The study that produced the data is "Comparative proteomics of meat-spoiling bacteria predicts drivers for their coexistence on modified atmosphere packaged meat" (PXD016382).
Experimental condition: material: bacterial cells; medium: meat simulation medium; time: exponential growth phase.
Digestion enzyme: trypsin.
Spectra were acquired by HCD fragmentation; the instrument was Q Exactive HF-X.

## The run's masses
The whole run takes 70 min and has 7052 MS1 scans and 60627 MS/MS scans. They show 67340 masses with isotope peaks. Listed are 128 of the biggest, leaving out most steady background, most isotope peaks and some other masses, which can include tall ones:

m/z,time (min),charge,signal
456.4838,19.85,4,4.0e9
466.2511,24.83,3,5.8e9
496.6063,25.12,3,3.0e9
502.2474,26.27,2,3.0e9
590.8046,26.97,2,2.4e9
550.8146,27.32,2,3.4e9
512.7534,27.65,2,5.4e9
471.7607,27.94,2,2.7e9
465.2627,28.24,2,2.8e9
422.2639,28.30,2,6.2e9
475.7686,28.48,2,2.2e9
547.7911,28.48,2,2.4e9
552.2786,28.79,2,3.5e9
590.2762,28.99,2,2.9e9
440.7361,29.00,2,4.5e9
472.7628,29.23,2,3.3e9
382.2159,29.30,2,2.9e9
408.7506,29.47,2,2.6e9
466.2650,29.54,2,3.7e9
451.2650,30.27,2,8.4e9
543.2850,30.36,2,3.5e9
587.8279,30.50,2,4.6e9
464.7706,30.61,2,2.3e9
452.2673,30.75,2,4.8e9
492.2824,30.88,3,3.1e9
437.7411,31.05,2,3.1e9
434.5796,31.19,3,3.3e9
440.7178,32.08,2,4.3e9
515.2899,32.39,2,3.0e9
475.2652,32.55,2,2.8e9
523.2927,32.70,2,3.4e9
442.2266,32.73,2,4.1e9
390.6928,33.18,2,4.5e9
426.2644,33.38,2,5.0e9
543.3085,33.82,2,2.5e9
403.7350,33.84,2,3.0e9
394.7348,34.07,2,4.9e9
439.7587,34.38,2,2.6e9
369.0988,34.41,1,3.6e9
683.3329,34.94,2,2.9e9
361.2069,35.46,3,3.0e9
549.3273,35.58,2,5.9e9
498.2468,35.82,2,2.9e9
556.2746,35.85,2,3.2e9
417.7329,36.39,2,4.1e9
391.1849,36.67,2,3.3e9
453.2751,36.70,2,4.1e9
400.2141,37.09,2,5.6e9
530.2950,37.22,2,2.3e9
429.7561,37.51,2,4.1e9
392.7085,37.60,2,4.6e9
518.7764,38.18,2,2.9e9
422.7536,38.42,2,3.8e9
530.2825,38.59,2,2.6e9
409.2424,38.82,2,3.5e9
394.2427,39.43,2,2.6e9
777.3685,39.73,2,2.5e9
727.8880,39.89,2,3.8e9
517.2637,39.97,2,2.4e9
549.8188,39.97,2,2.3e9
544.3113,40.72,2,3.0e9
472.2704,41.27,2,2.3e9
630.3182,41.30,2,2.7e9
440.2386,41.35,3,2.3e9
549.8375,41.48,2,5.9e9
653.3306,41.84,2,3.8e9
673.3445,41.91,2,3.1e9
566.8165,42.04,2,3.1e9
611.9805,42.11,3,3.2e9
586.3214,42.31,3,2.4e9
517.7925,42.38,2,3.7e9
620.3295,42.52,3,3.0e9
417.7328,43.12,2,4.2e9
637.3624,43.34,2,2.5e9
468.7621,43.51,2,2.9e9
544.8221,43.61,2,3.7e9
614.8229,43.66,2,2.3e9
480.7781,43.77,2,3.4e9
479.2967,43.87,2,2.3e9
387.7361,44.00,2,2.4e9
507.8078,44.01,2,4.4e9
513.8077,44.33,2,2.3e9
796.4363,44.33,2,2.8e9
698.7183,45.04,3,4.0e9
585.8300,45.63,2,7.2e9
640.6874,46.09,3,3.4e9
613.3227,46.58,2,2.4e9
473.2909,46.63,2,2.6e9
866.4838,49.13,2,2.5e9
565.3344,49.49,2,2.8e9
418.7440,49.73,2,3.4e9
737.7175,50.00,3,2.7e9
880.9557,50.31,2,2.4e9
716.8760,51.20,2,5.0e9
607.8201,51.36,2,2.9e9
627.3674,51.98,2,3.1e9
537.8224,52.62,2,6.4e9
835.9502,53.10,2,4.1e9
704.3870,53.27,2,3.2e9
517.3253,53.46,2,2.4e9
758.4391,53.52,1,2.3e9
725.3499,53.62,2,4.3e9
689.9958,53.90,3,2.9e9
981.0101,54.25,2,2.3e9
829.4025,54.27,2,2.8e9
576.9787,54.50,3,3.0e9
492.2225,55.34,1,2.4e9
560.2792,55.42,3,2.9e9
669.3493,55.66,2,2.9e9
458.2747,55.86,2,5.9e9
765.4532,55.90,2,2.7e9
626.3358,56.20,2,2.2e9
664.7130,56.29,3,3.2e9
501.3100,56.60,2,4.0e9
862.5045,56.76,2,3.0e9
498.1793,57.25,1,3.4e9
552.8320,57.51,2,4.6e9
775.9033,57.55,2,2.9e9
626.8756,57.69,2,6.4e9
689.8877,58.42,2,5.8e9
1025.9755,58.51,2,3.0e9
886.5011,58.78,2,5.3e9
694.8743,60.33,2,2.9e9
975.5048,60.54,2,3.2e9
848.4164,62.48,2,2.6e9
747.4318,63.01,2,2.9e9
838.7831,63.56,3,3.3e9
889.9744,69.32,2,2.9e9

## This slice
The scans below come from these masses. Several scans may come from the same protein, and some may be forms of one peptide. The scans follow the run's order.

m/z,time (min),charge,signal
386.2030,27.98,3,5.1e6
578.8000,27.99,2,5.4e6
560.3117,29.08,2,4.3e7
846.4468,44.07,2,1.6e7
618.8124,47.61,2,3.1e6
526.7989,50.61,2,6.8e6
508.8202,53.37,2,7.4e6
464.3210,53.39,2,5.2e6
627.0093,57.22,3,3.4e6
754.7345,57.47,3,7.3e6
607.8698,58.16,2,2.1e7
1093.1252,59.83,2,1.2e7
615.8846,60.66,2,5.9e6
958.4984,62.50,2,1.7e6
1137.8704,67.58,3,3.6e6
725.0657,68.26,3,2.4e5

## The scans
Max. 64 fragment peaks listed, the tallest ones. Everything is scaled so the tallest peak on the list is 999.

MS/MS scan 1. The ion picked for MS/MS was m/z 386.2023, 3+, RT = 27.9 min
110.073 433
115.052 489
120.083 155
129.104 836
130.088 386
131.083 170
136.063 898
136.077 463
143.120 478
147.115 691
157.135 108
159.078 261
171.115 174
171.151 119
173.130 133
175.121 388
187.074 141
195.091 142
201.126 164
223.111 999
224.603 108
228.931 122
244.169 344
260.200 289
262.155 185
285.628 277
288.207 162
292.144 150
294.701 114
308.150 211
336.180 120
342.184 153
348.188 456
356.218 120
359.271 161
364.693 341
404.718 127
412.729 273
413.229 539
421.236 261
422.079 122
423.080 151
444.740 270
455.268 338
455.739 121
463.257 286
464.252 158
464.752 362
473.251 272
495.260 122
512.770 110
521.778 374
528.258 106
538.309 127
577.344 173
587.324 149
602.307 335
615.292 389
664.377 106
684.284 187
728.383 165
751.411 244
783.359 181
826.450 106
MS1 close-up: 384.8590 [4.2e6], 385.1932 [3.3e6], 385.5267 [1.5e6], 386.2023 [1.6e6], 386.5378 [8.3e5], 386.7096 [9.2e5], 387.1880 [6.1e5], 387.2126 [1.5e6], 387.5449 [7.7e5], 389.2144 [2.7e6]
Matched peaks: [(147.115, "y1 +K"), (260.200, "y2 +I"), (359.271, "y3 +V"), (577.344, "y5 +SM"), (664.377, "y6 +S"), (751.411, "y7 +S"), (444.740, "y8²⁺ +H"), (473.251, "y9²⁺ +G"), (521.778, "y10²⁺ +P"), (348.188, "y10³⁺"), (115.052, "b2 +GG"), (129.104, "y1-H2O"), (130.088, "y1-NH3"), (512.770, "y10-H2O²⁺"), (292.144, "internal PGH"), (110.073, "imm. H")]
Call: GGPGHSSSMVIK (99%)
From: Ferredoxin--NADP reductase (KII88_02190, A0AB35FYE9)

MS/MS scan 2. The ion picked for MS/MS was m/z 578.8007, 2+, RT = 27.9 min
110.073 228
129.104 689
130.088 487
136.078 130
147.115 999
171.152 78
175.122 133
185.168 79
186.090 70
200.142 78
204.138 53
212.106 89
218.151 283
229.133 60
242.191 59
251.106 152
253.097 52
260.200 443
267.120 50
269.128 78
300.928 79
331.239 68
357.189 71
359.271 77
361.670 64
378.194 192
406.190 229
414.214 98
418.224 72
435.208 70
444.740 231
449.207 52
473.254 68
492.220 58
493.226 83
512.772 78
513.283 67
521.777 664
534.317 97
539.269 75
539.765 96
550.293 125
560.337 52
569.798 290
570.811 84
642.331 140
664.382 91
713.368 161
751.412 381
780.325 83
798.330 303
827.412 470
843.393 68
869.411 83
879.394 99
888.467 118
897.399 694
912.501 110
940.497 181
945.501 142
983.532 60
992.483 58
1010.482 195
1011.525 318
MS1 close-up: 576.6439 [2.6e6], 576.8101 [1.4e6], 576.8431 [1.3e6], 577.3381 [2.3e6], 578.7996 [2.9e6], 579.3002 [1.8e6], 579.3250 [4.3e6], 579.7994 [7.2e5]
Same neutral mass as scan 1, at another charge and at about the same time. Recurring here: that scan's y1, y2, y3, y6, y7, y8²⁺, y9²⁺ and y10²⁺.
Matched peaks: [(147.115, "y1 +K"), (260.200, "y2 +I"), (359.271, "y3 +V"), (664.382, "y6 +SSM"), (751.412, "y7 +S"), (888.467, "y8 +H"), (444.740, "y8²⁺"), (945.501, "y9 +G"), (473.254, "y9²⁺"), (521.777, "y10²⁺ +P"), (550.293, "y11²⁺ +G"), (212.106, "b3 +GGP"), (269.128, "b4 +G"), (406.190, "b5 +H"), (493.226, "b6 +S"), (798.330, "b9 +SSM"), (897.399, "b10 +V"), (449.207, "b10²⁺"), (1010.482, "b11 +I"), (129.104, "y1-H2O"), (130.088, "y1-NH3"), (242.191, "y2-H2O"), (512.772, "y10-H2O²⁺"), (780.325, "b9-H2O"), (879.394, "b10-H2O"), (992.483, "b11-H2O"), (378.194, "a5"), (869.411, "a10"), (569.798, "precursor-H2O²⁺"), (110.073, "imm. H")]
Call: GGPGHSSSMVIK (99%)
From: Ferredoxin--NADP reductase (KII88_02190, A0AB35FYE9)

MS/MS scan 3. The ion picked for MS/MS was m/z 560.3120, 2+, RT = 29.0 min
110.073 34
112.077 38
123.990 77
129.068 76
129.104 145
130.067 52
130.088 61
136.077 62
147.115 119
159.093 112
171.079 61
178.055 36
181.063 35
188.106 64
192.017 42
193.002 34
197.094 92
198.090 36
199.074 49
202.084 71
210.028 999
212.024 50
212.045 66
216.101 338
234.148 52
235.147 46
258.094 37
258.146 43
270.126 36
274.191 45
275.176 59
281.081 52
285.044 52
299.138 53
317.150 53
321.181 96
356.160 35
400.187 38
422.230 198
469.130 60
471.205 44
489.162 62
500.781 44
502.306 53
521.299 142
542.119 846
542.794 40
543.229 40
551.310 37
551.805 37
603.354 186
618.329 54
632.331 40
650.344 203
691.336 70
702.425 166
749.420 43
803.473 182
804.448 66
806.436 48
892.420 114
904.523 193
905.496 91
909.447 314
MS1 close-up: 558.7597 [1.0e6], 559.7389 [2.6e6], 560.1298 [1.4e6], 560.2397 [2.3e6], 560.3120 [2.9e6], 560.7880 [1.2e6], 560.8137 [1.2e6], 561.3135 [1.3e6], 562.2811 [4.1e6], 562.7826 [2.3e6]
Matched peaks: [(147.115, "y1 +K"), (275.176, "y2 +Q"), (502.306, "y4 +NL"), (603.354, "y5 +T"), (702.425, "y6 +V"), (803.473, "y7 +T"), (904.523, "y8 +T"), (216.101, "b2 +TN"), (317.150, "b3 +T"), (129.104, "y1-H2O"), (130.088, "y1-NH3"), (258.146, "y2-NH3"), (500.781, "y9-H2O²⁺"), (198.090, "b2-H2O"), (199.074, "b2-NH3"), (299.138, "b3-H2O"), (400.187, "b4-H2O"), (188.106, "a2"), (551.310, "precursor-H2O²⁺")]
Call: TNTTVTNLQK (99%)
From: Ferredoxin--NADP reductase (KII88_02190, A0AB35FYE9)

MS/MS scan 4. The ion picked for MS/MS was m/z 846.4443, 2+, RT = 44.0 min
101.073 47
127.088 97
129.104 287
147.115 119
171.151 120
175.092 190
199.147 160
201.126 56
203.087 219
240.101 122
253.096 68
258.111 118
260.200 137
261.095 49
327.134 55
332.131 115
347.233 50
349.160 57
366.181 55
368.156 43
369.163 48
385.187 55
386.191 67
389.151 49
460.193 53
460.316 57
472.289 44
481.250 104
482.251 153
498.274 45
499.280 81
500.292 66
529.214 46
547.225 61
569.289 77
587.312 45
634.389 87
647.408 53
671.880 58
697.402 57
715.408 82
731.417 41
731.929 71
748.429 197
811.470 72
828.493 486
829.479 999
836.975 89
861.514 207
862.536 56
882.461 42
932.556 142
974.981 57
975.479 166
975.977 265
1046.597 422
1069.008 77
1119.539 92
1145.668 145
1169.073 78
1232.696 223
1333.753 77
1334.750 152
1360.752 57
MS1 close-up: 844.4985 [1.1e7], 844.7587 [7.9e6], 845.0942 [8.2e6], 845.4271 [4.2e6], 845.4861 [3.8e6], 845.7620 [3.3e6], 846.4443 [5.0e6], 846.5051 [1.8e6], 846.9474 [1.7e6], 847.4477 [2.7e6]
Matched peaks: [(147.115, "y1 +K"), (260.200, "y2 +I"), (460.316, "y4 +TV"), (634.389, "y6 +SS"), (748.429, "y7 +N"), (861.514, "y8 +L"), (932.556, "y9 +A"), (1046.597, "y10 +N"), (1145.668, "y11 +V"), (1232.696, "y12 +S"), (1360.752, "y13 +Q"), (203.087, "b2 +AM"), (332.131, "b3 +E"), (460.193, "b4 +Q"), (547.225, "b5 +S"), (129.104, "y1-H2O"), (671.880, "y13-H2O²⁺"), (529.214, "b5-H2O"), (175.092, "a2"), (389.151, "internal MEQ"), (101.073, "imm. Q")]
Call: AMEQSVNALNSSTVIK (99%)
From: Ferredoxin--NADP reductase (KII88_02190, A0AB35FYE9)

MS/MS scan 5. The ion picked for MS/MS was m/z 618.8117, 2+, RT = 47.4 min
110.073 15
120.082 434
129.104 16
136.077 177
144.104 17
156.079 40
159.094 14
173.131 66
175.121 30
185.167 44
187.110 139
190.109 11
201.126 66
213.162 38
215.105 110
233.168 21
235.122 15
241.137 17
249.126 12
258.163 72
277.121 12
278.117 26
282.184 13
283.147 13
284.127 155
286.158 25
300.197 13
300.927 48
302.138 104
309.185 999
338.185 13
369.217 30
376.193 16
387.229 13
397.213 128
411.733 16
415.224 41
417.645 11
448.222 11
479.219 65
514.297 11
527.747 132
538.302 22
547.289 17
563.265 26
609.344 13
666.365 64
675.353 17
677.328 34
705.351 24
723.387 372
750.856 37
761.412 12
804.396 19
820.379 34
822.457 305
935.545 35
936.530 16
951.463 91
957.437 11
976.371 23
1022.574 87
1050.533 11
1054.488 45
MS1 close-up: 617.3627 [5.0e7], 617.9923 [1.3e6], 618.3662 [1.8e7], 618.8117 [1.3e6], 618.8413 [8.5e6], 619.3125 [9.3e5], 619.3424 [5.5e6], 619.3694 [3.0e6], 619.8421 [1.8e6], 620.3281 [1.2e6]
Matched peaks: [(175.121, "y1 +R"), (448.222, "y4 +ESG"), (547.289, "y5 +V"), (675.353, "y6 +Q"), (804.396, "y7 +E"), (951.463, "y8 +F"), (1050.533, "y9 +V"), (286.158, "b2 +WV"), (258.163, "a2"), (120.082, "imm. F"), (159.094, "imm. W")]
Call: WVFEQVESGR (99%)
From: Mini-ribonuclease 3 (mrnC, A0AB35G0C8)
Looks chimeric with: DVSIVGGASIYR [z=2] - b2 215.105, b3 302.138, y2 338.185, b4 415.224, b5 514.297, y4 538.302, y5 609.344, y6 666.365, y7 723.387, y8 822.457, y9 935.545, y10 1022.574

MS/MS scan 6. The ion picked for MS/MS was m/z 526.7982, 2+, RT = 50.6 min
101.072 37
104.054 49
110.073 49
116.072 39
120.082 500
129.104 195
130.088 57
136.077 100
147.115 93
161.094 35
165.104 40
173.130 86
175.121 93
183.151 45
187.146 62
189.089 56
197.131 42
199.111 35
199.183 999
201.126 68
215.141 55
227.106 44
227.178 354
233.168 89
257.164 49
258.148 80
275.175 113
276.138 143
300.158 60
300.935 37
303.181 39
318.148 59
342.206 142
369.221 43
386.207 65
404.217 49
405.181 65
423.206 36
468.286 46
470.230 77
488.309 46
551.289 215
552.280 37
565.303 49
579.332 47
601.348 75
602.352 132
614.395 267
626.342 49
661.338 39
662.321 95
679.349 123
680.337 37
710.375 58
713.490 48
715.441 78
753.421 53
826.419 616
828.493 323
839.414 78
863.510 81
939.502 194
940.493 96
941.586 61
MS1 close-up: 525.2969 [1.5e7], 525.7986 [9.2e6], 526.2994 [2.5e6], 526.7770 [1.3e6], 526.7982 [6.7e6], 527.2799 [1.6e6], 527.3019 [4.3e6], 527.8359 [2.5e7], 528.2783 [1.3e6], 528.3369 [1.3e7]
Matched peaks: [(147.115, "y1 +K"), (275.175, "y2 +Q"), (404.217, "y3 +E"), (551.289, "y4 +F"), (679.349, "y5 +Q"), (826.419, "y6 +F"), (939.502, "y7 +L"), (227.178, "b2 +IL"), (129.104, "y1-H2O"), (130.088, "y1-NH3"), (257.164, "y2-H2O"), (258.148, "y2-NH3"), (386.207, "y3-H2O"), (661.338, "y5-H2O"), (662.321, "y5-NH3"), (199.183, "a2"), (276.138, "internal FQ"), (405.181, "internal QFE"), (423.206, "internal FQF"), (101.072, "imm. Q"), (120.082, "imm. F")]
Call: ILFQFEQK (99%)
From: Ribosomal protein S18-alanine N-acetyltransferase (rimI, A0AB35G2B1)

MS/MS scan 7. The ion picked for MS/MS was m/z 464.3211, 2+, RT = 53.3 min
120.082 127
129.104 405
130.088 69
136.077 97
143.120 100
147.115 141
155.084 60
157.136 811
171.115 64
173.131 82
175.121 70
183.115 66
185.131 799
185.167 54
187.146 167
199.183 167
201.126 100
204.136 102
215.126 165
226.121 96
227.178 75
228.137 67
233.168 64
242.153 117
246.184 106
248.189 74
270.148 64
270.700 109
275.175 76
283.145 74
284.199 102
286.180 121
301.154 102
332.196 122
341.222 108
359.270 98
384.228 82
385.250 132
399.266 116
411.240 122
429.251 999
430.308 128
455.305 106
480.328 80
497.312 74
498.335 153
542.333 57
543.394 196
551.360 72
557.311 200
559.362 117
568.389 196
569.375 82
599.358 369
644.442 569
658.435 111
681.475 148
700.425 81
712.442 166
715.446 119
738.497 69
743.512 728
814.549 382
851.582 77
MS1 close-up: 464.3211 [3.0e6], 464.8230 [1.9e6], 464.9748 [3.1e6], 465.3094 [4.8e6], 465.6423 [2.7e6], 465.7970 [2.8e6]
Matched peaks: [(147.115, "y1 +K"), (246.184, "y2 +V"), (359.270, "y3 +L"), (430.308, "y4 +A"), (543.394, "y5 +L"), (644.442, "y6 +T"), (743.512, "y7 +V"), (814.549, "y8 +A"), (185.131, "b2 +LA"), (284.199, "b3 +V"), (385.250, "b4 +T"), (498.335, "b5 +L"), (569.375, "b6 +A"), (129.104, "y1-H2O"), (130.088, "y1-NH3"), (399.266, "y8-NH3²⁺"), (480.328, "b5-H2O"), (551.360, "b6-H2O"), (157.136, "a2"), (143.120, "internal AV-CO"), (171.115, "internal AV"), (173.131, "internal VT-CO"), (183.115, "internal VT-H2O"), (201.126, "internal VT"), (286.180, "internal TLA")]
Call: LAVTLALVK (99%)
From: Ferredoxin--NADP reductase (KII88_02190, A0AB35FYE9)
Looks chimeric with: VKNLILLGLPGAGK [z=3] - y2 204.136, y3 275.175, y4 332.196, y5 429.251, b4 455.305, y6 542.333, b5 568.389, y7 599.358, b6 681.475, y8 712.442, b8 851.582

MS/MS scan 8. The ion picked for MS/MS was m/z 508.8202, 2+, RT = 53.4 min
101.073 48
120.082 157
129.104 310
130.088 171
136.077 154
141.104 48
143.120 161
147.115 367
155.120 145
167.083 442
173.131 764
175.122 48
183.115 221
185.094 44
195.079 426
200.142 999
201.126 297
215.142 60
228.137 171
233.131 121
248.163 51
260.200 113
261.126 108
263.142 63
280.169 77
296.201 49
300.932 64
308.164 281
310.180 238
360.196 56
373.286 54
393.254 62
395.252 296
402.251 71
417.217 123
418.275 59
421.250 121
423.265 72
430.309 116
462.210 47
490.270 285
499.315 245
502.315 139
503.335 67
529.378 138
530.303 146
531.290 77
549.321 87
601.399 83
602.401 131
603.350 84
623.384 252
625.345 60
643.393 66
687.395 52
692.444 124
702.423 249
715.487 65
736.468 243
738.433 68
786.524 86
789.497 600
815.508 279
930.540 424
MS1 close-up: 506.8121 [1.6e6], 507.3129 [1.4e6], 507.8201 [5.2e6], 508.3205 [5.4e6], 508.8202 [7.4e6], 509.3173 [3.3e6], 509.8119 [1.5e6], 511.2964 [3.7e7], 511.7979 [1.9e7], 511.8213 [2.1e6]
Matched peaks: [(147.115, "y1 +K"), (260.200, "y2 +L"), (373.286, "y3 +I"), (430.309, "y4 +G"), (529.378, "y5 +V"), (692.444, "y6 +Y"), (789.497, "y7 +P"), (395.252, "y7²⁺"), (228.137, "b2 +NL"), (129.104, "y1-H2O"), (130.088, "y1-NH3"), (308.164, "b3-NH3"), (200.142, "a2"), (360.196, "internal PYV"), (417.217, "internal PYVG"), (530.303, "internal PYVGI"), (643.393, "internal PYVGIL"), (136.077, "imm. Y")]
Call: NLPYVGILK (90%)
From: Hypoxanthine phosphoribosyltransferase (hpt, A0AB35G1K3)

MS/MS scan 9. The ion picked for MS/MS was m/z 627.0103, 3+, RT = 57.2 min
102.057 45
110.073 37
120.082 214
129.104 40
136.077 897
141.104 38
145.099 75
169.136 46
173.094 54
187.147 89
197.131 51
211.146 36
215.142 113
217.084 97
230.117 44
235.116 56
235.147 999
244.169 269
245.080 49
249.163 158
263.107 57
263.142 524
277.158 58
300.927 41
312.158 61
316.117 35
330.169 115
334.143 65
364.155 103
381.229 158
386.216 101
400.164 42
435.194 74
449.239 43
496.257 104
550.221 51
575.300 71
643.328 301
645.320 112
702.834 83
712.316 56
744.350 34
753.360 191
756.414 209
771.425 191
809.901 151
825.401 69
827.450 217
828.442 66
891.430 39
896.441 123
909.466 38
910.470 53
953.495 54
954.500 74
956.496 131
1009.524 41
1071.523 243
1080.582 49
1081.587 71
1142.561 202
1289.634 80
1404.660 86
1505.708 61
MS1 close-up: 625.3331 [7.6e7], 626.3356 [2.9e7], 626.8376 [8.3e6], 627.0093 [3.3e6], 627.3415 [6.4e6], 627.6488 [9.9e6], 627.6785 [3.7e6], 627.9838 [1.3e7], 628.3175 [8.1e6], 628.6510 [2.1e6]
Matched peaks: [(575.300, "y4"), (771.425, "y6 +PV"), (386.216, "y6²⁺"), (712.316, "b6"), (825.401, "b7 +I"), (896.441, "b8 +A"), (1009.524, "b9 +I"), (129.104, "y1-H2O"), (496.257, "b9-H2O²⁺"), (110.073, "imm. H")]
Call: DMHITNIAIVPVWQNK (90%)
From: Ribosomal protein S18-alanine N-acetyltransferase (rimI, A0AB35G2B1)
Looks chimeric with: VYITDFADEALFDHPK [z=3] - y2 244.169, b2 263.142, y3 381.229, y5 643.328, y6 756.414, y7 827.450, y8 956.496, y9 1071.523, y10 1142.561, y11 1289.634, y12 1404.660, y13 1505.708

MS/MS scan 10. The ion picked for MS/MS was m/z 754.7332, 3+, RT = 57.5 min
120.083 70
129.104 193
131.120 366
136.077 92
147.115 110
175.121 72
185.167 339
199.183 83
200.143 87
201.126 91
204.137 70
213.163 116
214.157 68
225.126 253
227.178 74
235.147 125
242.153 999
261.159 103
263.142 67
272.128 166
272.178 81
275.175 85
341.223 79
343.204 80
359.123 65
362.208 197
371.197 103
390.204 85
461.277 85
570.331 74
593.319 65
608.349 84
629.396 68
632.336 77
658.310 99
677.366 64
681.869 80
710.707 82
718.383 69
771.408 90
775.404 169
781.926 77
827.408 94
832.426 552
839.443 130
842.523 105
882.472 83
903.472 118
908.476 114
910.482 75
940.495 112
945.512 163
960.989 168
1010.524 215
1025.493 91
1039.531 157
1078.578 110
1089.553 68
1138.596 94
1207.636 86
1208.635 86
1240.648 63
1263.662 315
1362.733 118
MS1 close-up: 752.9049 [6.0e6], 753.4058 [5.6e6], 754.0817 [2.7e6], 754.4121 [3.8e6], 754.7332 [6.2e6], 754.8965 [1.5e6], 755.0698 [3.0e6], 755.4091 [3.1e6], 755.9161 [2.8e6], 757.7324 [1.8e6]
Matched peaks: [(147.115, "y1 +K"), (261.159, "y2 +N"), (362.208, "y3 +T"), (461.277, "y4 +V"), (608.349, "y5 +F"), (771.408, "y6 +Y"), (908.476, "y7 +H"), (1078.578, "y9 +GI"), (1263.662, "y11 +GQ"), (632.336, "y11²⁺"), (1362.733, "y12 +V"), (681.869, "y12²⁺"), (781.926, "y14²⁺ +SL"), (839.443, "y15²⁺ +D"), (903.472, "y17²⁺ +GA"), (960.989, "y18²⁺ +D"), (1010.524, "y19²⁺ +V"), (242.153, "b2 +IQ"), (341.223, "b3 +V"), (129.104, "y1-H2O"), (225.126, "b2-NH3"), (214.157, "a2"), (185.167, "internal LV-CO"), (201.126, "internal SL"), (213.163, "internal LV"), (272.128, "internal VDG"), (359.123, "internal DGAD"), (120.083, "imm. F"), (136.077, "imm. Y")]
Call: IQVDGADSLVGQGIHYFVTNK selected as M+1 (99%)
From: Ferredoxin--NADP reductase (KII88_02190, A0AB35FYE9)

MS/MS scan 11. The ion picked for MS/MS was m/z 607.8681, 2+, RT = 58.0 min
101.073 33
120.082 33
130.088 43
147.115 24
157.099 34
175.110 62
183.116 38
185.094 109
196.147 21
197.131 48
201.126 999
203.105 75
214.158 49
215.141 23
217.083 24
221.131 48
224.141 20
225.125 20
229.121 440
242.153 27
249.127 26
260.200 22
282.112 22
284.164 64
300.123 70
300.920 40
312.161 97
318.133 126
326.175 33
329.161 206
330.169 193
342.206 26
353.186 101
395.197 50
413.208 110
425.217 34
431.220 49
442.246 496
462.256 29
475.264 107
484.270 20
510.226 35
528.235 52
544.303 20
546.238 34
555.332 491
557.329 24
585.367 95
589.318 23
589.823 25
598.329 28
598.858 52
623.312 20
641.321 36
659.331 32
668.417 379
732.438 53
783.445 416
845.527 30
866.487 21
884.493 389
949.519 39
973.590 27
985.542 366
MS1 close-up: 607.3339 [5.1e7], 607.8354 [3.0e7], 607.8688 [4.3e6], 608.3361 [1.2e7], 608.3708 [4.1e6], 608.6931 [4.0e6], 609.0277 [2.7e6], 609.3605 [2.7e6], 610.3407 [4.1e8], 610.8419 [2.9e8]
Matched peaks: [(147.115, "y1 +K"), (260.200, "y2 +I"), (585.367, "y5 +PVE"), (732.438, "y6 +F"), (845.527, "y7 +L"), (973.590, "y8 +Q"), (242.153, "b2 +QL"), (130.088, "y1-NH3"), (224.141, "b2-H2O"), (225.125, "b2-NH3"), (353.186, "b3-NH3"), (101.073, "a1"), (214.158, "a2"), (598.858, "precursor-H2O²⁺"), (120.082, "imm. F")]
Call: QLQLFPVEIK (90%)
From: Ferredoxin--NADP reductase (KII88_02190, A0AB35FYE9)

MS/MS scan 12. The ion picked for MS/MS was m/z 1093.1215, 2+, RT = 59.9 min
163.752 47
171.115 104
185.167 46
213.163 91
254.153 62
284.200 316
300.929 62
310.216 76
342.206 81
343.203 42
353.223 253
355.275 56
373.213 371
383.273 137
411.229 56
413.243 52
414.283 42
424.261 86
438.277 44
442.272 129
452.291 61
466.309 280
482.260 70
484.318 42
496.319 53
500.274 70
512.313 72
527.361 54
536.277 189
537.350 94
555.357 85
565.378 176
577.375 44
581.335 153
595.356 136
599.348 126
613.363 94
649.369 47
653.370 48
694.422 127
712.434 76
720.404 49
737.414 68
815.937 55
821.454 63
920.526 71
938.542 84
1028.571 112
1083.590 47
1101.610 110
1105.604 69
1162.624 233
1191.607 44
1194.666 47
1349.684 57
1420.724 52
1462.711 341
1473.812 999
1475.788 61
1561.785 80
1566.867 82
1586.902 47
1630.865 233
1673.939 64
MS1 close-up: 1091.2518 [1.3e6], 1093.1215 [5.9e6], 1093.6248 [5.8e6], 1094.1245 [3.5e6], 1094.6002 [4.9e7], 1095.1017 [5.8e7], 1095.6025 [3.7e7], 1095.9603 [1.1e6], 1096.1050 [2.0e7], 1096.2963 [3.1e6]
Matched peaks: [(373.213, "y3 +PEK"), (536.277, "y4 +Y"), (649.369, "y5 +L"), (720.404, "y6 +A"), (821.454, "y7 +T"), (920.526, "y8 +V"), (1105.604, "y10 +GQ"), (1162.624, "y11 +G"), (1473.812, "y14 +PTL"), (737.414, "y14²⁺"), (1586.902, "y15 +L"), (1673.939, "y16 +S"), (171.115, "b2 +AV"), (284.200, "b3 +L"), (383.273, "b4 +V"), (512.313, "b5 +E"), (599.348, "b6 +S"), (712.434, "b7 +L"), (581.335, "b6-H2O"), (694.422, "b7-H2O"), (355.275, "a4"), (484.318, "a5"), (185.167, "internal VL-CO"), (213.163, "internal VL"), (342.206, "internal LVE")]
Call: AVLVESLPTLGGQVTALYPEK (99%)
From: Ferredoxin--NADP reductase (KII88_02190, A0AB35FYE9)

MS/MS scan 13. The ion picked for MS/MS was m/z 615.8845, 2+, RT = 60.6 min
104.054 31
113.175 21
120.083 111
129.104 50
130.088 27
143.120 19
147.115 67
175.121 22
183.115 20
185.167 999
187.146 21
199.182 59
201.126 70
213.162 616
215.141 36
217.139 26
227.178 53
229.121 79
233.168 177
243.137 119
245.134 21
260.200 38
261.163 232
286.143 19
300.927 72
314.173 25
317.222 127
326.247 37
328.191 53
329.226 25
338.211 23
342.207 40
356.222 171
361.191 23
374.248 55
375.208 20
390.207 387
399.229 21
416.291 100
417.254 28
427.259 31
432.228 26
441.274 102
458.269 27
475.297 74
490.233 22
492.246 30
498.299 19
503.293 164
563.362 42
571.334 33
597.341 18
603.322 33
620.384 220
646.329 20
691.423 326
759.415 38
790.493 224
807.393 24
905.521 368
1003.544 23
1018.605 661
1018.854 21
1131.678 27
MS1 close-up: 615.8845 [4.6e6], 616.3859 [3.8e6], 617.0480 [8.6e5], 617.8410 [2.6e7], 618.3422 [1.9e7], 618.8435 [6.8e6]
Matched peaks: [(147.115, "y1 +K"), (260.200, "y2 +I"), (317.222, "y3 +G"), (416.291, "y4 +V"), (563.362, "y5 +F"), (620.384, "y6 +G"), (691.423, "y7 +A"), (790.493, "y8 +V"), (905.521, "y9 +D"), (1018.605, "y10 +L"), (213.162, "b2 +VI"), (326.247, "b3 +L"), (441.274, "b4 +D"), (129.104, "y1-H2O"), (130.088, "y1-NH3"), (185.167, "a2"), (199.182, "internal IL-CO"), (201.126, "internal LD-CO"), (227.178, "internal IL"), (229.121, "internal LD"), (286.143, "internal DVA"), (328.191, "internal LDV"), (342.207, "internal ILD"), (361.191, "internal GFVG"), (375.208, "internal VAGF"), (399.229, "internal LDVA"), (417.254, "internal FVGI"), (120.083, "imm. F")]
Call: VILDVAGFVGIK (99%)
From: Ferredoxin--NADP reductase (KII88_02190, A0AB35FYE9)

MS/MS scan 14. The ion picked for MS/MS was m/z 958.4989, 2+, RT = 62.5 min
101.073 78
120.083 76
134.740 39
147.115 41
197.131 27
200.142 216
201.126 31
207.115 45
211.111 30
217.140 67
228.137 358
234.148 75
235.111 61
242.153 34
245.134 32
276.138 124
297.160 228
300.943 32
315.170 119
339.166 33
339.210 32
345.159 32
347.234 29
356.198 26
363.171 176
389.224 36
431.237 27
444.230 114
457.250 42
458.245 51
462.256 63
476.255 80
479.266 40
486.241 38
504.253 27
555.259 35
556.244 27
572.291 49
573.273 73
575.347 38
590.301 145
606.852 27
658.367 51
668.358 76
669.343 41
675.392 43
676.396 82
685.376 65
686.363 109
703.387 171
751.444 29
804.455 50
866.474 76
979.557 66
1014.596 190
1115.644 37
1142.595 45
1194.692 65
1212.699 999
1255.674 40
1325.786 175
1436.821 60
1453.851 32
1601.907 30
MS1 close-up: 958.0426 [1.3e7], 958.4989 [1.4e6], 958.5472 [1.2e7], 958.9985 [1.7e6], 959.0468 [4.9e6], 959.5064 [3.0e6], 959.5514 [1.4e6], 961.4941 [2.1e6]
Matched peaks: [(147.115, "y1 +K"), (457.250, "y3 +YF"), (1142.595, "y9"), (1255.674, "y10 +L"), (245.134, "b2 +MI"), (217.140, "a2"), (120.083, "imm. F")]
Call: MITDSLLTDNELIYFK (50%); alternatively none of these (50%)
From: Mini-ribonuclease 3 (mrnC, A0AB35G0C8), if the peptide is right

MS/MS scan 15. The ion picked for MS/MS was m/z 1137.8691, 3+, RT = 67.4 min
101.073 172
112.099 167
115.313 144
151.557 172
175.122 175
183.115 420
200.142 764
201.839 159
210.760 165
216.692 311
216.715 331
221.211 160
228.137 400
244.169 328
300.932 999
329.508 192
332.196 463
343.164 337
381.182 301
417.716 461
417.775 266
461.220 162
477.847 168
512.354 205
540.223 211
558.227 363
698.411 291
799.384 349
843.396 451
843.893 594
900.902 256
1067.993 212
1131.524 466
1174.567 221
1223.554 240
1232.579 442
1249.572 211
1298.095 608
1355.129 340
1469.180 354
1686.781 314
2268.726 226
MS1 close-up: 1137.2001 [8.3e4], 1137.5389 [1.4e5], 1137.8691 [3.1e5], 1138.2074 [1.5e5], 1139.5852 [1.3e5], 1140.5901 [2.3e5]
Matched peaks: nothing assigned
Call: not identified

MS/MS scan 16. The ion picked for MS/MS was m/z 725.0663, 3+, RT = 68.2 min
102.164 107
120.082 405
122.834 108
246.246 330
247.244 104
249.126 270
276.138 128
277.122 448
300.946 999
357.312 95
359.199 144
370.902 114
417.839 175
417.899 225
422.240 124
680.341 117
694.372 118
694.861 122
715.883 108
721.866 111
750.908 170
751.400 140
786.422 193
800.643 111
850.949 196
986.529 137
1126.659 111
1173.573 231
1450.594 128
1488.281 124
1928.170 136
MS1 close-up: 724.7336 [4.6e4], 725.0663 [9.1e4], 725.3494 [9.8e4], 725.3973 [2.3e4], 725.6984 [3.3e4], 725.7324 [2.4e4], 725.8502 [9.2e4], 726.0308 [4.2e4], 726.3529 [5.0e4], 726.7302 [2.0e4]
Matched peaks: [(786.422, "y7"), (694.372, "y12²⁺"), (750.908, "y13²⁺ +L"), (850.949, "y15²⁺ +EA"), (986.529, "y18²⁺ +TGI"), (359.199, "b4"), (120.082, "imm. F")]
Call: ISTGIEALFGFLHLSGQPER selected as M+1 (90%)
From: Mini-ribonuclease 3 (mrnC, A0AB35G0C8)

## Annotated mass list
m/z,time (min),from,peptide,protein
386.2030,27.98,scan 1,GGPGHSSSMVIK,Ferredoxin--NADP reductase (A0AB35FYE9)
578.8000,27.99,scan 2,GGPGHSSSMVIK,Ferredoxin--NADP reductase (A0AB35FYE9)
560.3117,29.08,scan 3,TNTTVTNLQK,Ferredoxin--NADP reductase (A0AB35FYE9)
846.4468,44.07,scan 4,AMEQSVNALNSSTVIK,Ferredoxin--NADP reductase (A0AB35FYE9)
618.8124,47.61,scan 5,WVFEQVESGR,mrnC
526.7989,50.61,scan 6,ILFQFEQK,rimI
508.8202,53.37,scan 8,NLPYVGILK,hpt
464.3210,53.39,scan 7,LAVTLALVK,Ferredoxin--NADP reductase (A0AB35FYE9)
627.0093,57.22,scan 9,DMHITNIAIVPVWQNK,rimI
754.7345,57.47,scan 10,IQVDGADSLVGQGIHYFVTNK selected as M+1,Ferredoxin--NADP reductase (A0AB35FYE9)
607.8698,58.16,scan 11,QLQLFPVEIK,Ferredoxin--NADP reductase (A0AB35FYE9)
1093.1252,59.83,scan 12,AVLVESLPTLGGQVTALYPEK,Ferredoxin--NADP reductase (A0AB35FYE9)
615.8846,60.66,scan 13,VILDVAGFVGIK,Ferredoxin--NADP reductase (A0AB35FYE9)
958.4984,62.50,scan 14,MITDSLLTDNELIYFK (uncertain),"mrnC, if the peptide is right"
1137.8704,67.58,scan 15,unknown,-
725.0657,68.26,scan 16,ISTGIEALFGFLHLSGQPER selected as M+1,mrnC

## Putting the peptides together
- Scans 1, 2, 3, 4, 7, 10, 11, 12 and 13: 8 peptides of Ferredoxin--NADP reductase (KII88_02190, A0AB35FYE9). These scans cover residues 30-62, 73-92, 126-146, 188-203, 220-228 and 320-331 of its 336 residues.
- Scans 5 and 16: 2 peptides of Mini-ribonuclease 3 (mrnC, A0AB35G0C8). These scans cover residues 97-116 and 123-132 of its 135 residues. Scan 14 may belong here too.
- Scans 6 and 9: 2 peptides of Ribosomal protein S18-alanine N-acetyltransferase (rimI, A0AB35G2B1). These scans cover residues 14-21 and 97-112 of its 185 residues.